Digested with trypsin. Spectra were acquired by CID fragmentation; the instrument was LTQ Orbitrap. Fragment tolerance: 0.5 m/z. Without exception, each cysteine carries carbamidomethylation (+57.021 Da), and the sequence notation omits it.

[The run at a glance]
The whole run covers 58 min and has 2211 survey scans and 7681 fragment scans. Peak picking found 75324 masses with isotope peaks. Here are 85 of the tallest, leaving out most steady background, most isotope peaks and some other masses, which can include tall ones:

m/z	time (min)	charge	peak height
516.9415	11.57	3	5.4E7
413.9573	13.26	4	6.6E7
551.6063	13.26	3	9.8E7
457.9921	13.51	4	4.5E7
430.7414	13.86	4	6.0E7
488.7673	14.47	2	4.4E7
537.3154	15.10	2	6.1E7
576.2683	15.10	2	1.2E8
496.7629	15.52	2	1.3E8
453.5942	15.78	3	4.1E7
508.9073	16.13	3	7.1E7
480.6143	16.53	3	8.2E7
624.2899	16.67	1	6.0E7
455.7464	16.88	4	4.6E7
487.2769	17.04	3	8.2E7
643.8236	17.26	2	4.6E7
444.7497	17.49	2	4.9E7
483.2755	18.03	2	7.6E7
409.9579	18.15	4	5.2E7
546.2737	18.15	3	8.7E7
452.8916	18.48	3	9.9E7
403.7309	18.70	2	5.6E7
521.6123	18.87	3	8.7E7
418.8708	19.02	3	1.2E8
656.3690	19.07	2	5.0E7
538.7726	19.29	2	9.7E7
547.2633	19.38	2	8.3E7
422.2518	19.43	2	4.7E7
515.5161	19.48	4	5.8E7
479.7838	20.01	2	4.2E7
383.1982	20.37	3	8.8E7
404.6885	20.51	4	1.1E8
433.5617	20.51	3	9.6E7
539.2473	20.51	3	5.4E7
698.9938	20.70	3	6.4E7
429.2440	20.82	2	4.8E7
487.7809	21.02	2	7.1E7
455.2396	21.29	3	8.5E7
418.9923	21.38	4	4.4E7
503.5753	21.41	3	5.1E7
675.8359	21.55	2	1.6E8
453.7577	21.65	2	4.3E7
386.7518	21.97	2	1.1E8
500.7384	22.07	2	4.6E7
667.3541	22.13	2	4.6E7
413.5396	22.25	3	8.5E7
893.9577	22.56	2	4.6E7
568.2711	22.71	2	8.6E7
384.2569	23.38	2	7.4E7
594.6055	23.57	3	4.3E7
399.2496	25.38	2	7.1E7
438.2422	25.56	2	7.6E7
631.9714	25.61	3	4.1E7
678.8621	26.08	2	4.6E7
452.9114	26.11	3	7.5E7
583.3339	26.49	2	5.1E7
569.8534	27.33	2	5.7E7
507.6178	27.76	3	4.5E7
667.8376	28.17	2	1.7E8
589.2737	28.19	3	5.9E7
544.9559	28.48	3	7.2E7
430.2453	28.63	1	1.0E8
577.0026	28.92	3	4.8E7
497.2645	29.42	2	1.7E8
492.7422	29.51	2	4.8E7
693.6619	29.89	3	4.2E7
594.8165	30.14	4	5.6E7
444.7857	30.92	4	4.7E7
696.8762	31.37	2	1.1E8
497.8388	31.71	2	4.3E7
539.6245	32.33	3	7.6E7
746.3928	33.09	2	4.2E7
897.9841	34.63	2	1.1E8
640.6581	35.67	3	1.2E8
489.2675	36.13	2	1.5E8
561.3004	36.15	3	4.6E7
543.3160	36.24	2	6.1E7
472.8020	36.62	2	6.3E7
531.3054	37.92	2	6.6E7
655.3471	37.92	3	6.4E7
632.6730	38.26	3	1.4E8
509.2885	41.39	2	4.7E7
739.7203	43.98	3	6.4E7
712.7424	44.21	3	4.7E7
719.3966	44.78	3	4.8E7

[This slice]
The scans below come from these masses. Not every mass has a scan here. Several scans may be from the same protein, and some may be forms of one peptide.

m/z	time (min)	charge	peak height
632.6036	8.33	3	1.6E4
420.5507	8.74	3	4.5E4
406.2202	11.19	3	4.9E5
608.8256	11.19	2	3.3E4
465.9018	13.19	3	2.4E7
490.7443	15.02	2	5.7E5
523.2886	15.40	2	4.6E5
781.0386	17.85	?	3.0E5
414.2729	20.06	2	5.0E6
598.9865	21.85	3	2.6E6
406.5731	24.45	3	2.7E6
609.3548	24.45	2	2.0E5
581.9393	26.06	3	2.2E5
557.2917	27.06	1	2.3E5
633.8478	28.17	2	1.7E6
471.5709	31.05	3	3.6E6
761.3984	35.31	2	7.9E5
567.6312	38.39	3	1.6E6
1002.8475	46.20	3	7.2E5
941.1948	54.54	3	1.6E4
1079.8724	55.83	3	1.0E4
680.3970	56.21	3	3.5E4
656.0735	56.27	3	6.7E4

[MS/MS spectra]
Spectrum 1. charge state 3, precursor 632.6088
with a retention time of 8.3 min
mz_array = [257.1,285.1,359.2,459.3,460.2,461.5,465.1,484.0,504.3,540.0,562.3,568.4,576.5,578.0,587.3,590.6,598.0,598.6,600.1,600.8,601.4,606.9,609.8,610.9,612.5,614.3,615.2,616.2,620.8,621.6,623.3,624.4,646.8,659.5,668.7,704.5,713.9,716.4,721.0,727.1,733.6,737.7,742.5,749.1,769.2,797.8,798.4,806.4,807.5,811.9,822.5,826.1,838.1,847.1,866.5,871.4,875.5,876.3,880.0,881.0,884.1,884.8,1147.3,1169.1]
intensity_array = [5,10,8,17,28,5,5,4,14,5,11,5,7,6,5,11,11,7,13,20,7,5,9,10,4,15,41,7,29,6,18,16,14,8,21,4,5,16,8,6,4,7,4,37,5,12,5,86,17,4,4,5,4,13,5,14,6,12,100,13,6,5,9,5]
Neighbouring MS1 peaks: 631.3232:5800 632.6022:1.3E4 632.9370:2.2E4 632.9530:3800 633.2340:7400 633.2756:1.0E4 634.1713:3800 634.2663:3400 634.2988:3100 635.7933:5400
Interpreted peaks:
  465.1 y_4
  749.1 y_15 2+
  806.4 y_16 2+ +D
  880.0 y_17 2+ +F
  285.1 b_2 +HF
  600.1 b_5 +DAE
  716.4 b_14 2+
  847.1 b_16 2+ +CT
  875.5 b_17 2+ +G
  257.1 a_2
Hits: {"HFDAERGSNGGSTDCTGK": "90%"}

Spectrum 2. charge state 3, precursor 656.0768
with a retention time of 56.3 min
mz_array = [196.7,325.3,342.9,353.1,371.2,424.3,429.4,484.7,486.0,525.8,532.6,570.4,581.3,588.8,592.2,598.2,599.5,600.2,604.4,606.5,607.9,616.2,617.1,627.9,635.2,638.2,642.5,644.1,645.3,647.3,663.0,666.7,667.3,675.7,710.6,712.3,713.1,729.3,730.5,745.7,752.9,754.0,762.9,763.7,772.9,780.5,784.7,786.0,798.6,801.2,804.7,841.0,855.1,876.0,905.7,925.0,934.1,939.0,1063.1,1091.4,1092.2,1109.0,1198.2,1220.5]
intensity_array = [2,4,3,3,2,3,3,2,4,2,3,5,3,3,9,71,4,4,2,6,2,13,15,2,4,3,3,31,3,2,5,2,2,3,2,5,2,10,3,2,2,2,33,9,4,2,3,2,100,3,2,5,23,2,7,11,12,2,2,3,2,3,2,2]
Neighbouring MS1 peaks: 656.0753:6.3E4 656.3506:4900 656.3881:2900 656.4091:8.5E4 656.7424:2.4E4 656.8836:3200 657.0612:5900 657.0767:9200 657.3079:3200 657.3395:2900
Interpreted peaks:
  616.2 y_6
  729.3 y_7 +L
  429.4 y_8 2+ +K
  486.0 y_9 2+ +L
  606.5 y_11 2+ +QL
  663.0 y_12 2+ +L
  762.9 y_14 2+ +TV
  798.6 y_15 2+ +A
  855.1 y_16 2+ +I
  905.7 y_17 2+ +T
  934.1 y_18 2+ +G
  371.2 b_4
  642.5 b_7 +ATV
  925.0 y_18-H2O 2+
  617.1 y_18-H2O 3+
  424.3 b_5-H2O
  730.5 y_7 isotope
Hits: {"VGTIATVLQLLKLPDGTVK": "99%"}

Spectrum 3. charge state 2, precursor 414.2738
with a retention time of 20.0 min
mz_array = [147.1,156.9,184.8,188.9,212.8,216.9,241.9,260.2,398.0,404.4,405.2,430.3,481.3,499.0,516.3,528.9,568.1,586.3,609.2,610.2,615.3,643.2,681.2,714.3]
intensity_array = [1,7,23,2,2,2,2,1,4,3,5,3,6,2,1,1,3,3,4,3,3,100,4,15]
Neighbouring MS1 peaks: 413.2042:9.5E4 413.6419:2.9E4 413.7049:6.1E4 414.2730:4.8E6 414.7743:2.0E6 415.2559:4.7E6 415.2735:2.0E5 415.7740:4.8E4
Interpreted peaks:
  643.2 y_6
  184.8 b_2 +SP
  568.1 b_6
  681.2 b_7 +L
  156.9 a_2
  405.2 p-H2O 2+
Hits: {"SPVGKVLK": "25%", "LVVDLIR": "5%", "something else": "70%"}
More than one sequence is compatible with the scan.

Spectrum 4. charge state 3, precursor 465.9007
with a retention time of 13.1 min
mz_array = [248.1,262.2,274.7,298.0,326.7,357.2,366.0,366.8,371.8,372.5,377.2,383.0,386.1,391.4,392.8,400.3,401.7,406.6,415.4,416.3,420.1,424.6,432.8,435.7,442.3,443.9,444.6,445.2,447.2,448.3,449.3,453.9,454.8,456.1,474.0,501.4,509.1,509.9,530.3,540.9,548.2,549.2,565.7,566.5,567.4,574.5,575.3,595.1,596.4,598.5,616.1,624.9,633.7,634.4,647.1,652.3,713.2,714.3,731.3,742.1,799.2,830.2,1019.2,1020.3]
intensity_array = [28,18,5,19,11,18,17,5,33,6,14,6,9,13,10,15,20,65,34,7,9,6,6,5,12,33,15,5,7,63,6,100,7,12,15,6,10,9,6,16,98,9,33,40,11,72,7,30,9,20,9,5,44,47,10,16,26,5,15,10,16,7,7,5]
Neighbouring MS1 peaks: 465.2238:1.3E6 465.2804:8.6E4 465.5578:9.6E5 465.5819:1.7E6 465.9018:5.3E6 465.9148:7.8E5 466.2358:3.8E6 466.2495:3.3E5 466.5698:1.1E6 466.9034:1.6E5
Interpreted peaks:
  509.1 y_4
  596.4 y_5 +S
  548.2 y_10 2+
  634.4 y_12 2+ +GD
  372.5 b_7 2+
  444.6 b_9 2+ +GS
  501.4 b_10 2+ +N
Hits: {"QGDMVLVGSNYGR": "50%", "something else": "50%"}

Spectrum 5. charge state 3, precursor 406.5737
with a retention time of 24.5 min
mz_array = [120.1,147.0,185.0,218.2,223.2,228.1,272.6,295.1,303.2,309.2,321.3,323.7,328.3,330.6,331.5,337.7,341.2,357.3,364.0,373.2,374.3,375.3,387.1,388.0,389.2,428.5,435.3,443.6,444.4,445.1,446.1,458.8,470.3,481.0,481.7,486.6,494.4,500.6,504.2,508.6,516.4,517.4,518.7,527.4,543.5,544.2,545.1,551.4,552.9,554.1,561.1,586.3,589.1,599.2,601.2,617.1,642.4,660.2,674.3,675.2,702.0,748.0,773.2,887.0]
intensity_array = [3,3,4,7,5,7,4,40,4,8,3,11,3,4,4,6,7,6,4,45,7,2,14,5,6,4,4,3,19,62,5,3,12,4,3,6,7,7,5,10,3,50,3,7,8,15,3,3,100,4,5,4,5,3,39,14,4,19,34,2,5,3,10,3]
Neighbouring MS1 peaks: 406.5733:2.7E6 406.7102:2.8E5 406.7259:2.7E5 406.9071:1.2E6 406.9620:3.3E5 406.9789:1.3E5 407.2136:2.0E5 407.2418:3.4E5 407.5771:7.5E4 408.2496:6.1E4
Interpreted peaks:
  147.0 y_1 +K
  445.1 y_4 +NLA
  544.2 y_5 +V
  552.9 y_10 2+
  504.2 b_4
  561.1 b_5 +G
  674.3 b_6 +L
  337.7 b_6 2+
  773.2 b_7 +V
  387.1 b_7 2+
  444.4 b_8 2+ +N
  446.1 y_4 isotope
  545.1 y_5 isotope
  675.2 b_6 isotope
Hits: {"LDM(ox)KGLVNLAK": "98%"}

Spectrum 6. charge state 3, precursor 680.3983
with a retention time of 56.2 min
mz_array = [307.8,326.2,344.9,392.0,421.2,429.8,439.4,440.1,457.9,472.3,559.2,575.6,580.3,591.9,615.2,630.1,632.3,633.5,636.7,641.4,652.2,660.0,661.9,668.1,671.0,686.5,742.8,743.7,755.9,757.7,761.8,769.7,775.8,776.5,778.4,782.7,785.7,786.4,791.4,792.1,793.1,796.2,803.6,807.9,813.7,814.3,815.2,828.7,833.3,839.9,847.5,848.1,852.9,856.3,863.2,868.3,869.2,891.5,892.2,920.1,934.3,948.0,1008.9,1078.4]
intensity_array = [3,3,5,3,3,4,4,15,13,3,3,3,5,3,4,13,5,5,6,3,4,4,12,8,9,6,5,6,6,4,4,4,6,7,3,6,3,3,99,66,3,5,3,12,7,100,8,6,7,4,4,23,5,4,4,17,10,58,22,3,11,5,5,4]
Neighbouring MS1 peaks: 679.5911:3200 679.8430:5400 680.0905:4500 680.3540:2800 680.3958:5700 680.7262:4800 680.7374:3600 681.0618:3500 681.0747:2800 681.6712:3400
Interpreted peaks:
  580.3 y_9 2+
  630.1 y_10 2+ +V
  686.5 y_11 2+ +L
  791.4 y_13 2+ +PL
  848.1 y_14 2+ +L
  891.5 y_15 2+ +S
Hits: {"SGLSLPLLVRFPDILQDR": "99%"}

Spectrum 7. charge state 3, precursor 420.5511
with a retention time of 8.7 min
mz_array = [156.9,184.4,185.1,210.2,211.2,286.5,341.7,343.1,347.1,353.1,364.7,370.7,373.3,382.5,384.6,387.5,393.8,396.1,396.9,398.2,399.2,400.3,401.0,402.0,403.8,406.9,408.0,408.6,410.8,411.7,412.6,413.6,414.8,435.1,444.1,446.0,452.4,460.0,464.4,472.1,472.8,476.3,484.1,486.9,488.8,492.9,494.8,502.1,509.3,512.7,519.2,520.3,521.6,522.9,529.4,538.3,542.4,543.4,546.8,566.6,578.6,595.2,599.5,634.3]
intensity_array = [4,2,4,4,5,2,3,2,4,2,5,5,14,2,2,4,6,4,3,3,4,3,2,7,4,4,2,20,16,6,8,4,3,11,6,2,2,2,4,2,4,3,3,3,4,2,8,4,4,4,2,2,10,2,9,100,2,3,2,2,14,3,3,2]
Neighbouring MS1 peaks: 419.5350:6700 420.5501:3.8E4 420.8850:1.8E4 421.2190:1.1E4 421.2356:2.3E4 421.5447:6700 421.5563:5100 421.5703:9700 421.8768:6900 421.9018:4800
Interpreted peaks:
  538.3 y_9 2+
  529.4 b_5
  373.3 y_3 or b_4
Hits: {"ALSTRNDEPTR": "99%"}

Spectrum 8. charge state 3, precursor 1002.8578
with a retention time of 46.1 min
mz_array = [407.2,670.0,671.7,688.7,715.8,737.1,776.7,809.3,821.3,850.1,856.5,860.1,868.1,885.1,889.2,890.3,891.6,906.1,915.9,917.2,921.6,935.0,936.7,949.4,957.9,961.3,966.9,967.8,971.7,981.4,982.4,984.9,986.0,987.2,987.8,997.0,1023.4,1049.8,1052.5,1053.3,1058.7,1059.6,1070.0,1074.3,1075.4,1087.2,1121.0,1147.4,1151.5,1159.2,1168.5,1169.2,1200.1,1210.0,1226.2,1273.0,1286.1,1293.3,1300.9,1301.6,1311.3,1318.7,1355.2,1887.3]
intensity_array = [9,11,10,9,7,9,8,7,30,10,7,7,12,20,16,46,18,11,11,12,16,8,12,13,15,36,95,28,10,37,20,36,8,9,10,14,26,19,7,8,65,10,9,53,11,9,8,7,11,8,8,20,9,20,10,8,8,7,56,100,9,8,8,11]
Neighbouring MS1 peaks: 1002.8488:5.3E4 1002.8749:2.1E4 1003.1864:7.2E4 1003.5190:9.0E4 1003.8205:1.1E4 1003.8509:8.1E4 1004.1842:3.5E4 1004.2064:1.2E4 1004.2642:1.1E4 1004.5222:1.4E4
Interpreted peaks: nothing assigned
Hits: unidentified

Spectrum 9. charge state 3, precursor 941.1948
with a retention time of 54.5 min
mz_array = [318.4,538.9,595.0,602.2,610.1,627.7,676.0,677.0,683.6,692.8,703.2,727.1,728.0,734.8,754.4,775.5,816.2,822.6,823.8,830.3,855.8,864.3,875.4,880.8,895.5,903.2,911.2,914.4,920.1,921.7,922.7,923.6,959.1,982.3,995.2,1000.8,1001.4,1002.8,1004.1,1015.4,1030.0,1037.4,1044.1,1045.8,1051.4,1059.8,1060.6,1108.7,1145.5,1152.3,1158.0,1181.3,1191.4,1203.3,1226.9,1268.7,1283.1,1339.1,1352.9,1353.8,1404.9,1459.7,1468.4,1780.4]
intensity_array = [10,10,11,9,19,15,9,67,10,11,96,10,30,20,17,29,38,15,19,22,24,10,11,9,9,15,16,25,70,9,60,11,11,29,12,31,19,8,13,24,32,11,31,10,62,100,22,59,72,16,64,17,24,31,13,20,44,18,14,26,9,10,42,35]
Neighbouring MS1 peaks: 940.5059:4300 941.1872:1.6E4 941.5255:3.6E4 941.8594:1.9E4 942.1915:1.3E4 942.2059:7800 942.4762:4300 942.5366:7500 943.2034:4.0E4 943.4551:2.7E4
Interpreted peaks:
  703.2 y_6
  816.2 y_7 +L
  1044.1 y_9 +ID
  1468.4 y_13
  734.8 y_13 2+
  727.1 b_8
  627.7 b_13 2+
  677.0 b_14 2+ +V
  1059.8 b_21 2+
  1108.7 b_22 2+ +P
  1158.0 b_23 2+ +V
  914.4 y_8-NH3
  823.8 b_17-H2O 2+
  775.5 b_16 2+ or y_14-H2O 2+
Hits: {"LTGANAAKALETLVPVDIIDLPVGM(ox)QR": "90%"}

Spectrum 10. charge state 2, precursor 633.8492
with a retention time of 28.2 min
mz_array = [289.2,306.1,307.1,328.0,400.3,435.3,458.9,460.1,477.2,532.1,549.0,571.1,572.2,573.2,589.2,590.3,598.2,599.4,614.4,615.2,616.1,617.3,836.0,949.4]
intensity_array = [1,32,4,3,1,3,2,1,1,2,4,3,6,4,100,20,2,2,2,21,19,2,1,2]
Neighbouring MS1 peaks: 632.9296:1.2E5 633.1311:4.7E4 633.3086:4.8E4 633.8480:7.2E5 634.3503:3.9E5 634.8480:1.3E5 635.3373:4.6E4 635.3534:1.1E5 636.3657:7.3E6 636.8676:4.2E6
Interpreted peaks: nothing assigned
Hits: no peptide assigned

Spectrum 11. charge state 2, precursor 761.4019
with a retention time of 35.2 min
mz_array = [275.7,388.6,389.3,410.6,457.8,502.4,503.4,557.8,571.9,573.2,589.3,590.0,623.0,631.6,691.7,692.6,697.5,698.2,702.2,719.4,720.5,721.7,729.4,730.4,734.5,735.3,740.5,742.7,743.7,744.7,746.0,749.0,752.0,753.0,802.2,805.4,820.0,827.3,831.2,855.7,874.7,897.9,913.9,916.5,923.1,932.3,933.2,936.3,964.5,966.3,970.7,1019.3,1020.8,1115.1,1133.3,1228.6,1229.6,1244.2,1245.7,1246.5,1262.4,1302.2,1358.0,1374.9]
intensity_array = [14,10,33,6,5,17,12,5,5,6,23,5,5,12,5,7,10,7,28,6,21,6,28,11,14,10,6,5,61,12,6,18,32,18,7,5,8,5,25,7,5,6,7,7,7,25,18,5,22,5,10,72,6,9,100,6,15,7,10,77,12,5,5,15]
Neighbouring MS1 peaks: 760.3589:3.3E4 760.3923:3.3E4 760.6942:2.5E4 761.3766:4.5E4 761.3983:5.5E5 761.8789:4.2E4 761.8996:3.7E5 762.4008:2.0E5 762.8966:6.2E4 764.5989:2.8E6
Interpreted peaks: nothing assigned
Hits: no confident match

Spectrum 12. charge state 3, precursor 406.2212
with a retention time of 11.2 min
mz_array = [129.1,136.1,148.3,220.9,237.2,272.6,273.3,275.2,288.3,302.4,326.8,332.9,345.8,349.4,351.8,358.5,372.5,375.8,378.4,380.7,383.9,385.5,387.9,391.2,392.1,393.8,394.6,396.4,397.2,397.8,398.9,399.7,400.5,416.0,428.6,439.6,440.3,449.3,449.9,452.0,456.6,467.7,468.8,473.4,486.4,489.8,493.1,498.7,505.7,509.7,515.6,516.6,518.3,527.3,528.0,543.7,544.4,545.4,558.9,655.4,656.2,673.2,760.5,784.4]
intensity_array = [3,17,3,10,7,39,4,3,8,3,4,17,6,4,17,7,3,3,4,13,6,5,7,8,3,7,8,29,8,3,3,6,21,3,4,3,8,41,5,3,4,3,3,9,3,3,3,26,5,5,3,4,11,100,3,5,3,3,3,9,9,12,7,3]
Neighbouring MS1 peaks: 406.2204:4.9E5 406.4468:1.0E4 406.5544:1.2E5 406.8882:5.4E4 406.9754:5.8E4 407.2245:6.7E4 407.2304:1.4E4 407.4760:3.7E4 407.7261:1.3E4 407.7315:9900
Interpreted peaks:
  288.3 y_2 +LR
  473.4 y_4 +GK
  760.5 y_7 +SEA
  380.7 y_7 2+
  449.3 y_8 2+ +H
  498.7 y_9 2+ +V
  332.9 y_9 3+
  527.3 y_10 2+ +G
  220.9 b_2 +YG
  518.3 y_10-H2O 2+
  272.6 b_5 2+ or y_5 2+
  655.4 y_6-H2O or b_6-H2O
  673.2 b_6 or y_6
  400.5 p-H2O 3+
  136.1 immonium Y
Hits: {"YGVHSEAGKLR": "99%"}

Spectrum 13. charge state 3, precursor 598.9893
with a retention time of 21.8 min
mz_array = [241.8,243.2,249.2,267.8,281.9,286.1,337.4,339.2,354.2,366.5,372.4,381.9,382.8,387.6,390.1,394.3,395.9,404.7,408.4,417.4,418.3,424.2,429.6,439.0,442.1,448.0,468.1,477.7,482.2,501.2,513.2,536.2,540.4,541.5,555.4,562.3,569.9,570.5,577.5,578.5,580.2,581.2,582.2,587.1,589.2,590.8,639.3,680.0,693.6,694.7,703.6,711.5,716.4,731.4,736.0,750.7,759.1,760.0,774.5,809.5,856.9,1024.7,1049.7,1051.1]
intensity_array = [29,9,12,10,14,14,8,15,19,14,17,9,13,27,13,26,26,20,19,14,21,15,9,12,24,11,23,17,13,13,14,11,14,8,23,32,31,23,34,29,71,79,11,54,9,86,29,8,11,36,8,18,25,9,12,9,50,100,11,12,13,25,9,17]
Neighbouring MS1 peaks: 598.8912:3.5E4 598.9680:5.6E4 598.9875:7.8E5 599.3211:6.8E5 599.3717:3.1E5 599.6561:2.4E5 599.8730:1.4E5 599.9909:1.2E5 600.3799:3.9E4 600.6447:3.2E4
Interpreted peaks:
  408.4 y_8 2+
  639.3 y_13 2+
  760.0 y_15 2+ +LQ
  249.2 a_2
  390.1 y_3 or b_3
Hits: {"LYLQGGYGKAPGTVNEK": "95%"}

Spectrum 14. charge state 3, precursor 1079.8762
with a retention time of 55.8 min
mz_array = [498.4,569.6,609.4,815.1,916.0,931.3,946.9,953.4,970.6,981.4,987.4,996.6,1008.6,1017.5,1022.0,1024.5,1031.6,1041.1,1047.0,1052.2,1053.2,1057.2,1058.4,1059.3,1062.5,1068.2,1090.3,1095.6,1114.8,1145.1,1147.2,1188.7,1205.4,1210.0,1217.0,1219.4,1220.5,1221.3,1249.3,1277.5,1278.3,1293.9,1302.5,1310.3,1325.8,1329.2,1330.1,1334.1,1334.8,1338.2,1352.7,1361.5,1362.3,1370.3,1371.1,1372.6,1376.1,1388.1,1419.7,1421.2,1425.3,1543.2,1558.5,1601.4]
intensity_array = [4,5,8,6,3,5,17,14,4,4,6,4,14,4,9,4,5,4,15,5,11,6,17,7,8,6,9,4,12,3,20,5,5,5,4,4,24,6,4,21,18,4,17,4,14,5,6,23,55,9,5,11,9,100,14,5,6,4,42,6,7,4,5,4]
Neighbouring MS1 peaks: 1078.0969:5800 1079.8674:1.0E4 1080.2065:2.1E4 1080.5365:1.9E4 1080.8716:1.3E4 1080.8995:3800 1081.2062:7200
Interpreted peaks:
  931.3 y_7
  609.4 y_10 2+ +GTQ
  953.4 y_16 2+
  1147.2 y_19 2+ +LM(ox)Q
  1220.5 y_20 2+ +F
  1277.5 y_21 2+ +N
  1334.8 y_22 2+ +N
  1370.3 y_23 2+ +A
  1419.7 y_24 2+ +V
  946.9 y_24 3+
  1047.0 y_28 3+
  1058.4 b_11
  1205.4 b_12 +M(ox)
  1090.3 b_21 2+
  1022.0 b_28 3+
  1325.8 y_22-H2O 2+
  1145.1 b_22-H2O 2+
  1059.3 b_11 isotope
Hits: {"VDGGAVANNFLM(ox)QFQADILGTQVERPKM(ox)R": "99%"}

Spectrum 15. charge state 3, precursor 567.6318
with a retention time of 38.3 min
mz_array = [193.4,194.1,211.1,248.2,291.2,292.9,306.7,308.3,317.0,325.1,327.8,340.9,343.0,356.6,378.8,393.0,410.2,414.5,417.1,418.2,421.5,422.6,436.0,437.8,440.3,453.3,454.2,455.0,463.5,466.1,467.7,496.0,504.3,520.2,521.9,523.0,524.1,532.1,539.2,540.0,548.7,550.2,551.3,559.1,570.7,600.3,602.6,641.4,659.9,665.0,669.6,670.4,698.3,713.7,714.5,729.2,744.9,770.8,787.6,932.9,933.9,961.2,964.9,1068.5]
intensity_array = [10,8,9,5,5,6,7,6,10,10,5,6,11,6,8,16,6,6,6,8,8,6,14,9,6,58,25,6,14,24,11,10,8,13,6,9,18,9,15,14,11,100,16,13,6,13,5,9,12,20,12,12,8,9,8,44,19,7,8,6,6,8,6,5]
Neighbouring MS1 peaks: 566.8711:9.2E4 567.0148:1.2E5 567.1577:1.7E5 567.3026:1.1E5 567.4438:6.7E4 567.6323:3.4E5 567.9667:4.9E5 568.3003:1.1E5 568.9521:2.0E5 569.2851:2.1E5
Interpreted peaks: nothing assigned
Hits: no reliable match

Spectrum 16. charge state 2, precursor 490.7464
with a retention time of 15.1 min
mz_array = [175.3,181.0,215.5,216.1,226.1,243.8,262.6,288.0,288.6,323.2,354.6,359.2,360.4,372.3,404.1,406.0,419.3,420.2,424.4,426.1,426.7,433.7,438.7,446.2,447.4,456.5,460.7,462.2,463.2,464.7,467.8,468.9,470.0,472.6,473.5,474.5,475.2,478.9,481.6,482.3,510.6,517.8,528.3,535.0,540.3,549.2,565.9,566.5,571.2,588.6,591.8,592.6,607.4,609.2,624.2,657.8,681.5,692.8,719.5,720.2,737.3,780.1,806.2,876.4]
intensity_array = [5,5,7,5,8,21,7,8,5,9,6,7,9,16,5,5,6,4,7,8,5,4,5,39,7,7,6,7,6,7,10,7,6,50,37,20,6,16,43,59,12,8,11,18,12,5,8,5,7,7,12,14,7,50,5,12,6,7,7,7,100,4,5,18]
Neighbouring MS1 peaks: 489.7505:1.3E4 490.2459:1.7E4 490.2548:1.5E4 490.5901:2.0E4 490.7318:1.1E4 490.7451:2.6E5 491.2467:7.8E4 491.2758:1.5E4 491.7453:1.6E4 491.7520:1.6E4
Interpreted peaks:
  609.2 y_5
  737.3 y_7 +GA
  243.8 b_3 +GGE
  372.3 b_5 +GA
  806.2 b_9
  720.2 y_7-NH3
  226.1 b_3-H2O
  216.1 a_3
  481.6 p-H2O 2+
Hits: {"GGEGATVFSR": "99%"}

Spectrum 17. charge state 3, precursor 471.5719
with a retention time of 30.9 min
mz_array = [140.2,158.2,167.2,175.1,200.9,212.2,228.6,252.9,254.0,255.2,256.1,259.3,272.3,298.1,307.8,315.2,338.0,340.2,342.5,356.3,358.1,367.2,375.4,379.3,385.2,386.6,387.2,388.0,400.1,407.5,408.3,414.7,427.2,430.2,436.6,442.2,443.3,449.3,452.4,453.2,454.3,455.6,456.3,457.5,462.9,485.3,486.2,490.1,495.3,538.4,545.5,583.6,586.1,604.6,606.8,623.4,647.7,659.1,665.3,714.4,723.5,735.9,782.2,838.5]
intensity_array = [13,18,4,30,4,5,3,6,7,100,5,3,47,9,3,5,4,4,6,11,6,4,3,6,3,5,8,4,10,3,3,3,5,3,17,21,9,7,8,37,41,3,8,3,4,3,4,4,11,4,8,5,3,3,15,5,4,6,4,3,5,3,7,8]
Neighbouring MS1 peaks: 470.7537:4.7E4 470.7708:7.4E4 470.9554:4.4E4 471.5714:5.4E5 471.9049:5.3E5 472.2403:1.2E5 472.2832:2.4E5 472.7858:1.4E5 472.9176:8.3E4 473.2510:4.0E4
Interpreted peaks: nothing assigned
Hits: no reliable match

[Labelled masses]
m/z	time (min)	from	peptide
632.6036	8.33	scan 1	HFDAERGSNGGSTDCTGK
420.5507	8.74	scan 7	ALSTRNDEPTR
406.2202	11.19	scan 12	YGVHSEAGKLR
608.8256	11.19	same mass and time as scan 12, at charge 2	YGVHSEAGKLR
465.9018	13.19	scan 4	QGDMVLVGSNYGR (uncertain)
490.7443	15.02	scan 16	GGEGATVFSR
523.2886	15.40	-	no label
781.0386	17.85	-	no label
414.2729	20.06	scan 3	SPVGKVLK (only a guess)
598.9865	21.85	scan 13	LYLQGGYGKAPGTVNEK
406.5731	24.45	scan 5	LDM(ox)KGLVNLAK
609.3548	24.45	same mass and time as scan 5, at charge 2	LDM(ox)KGLVNLAK
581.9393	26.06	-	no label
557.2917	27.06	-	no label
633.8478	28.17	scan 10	no label
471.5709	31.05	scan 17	no label
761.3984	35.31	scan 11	no label
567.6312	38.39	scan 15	no label
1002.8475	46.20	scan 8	no label
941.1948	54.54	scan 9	LTGANAAKALETLVPVDIIDLPVGM(ox)QR
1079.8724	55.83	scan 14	VDGGAVANNFLM(ox)QFQADILGTQVERPKM(ox)R
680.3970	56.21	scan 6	SGLSLPLLVRFPDILQDR
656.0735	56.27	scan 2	VGTIATVLQLLKLPDGTVK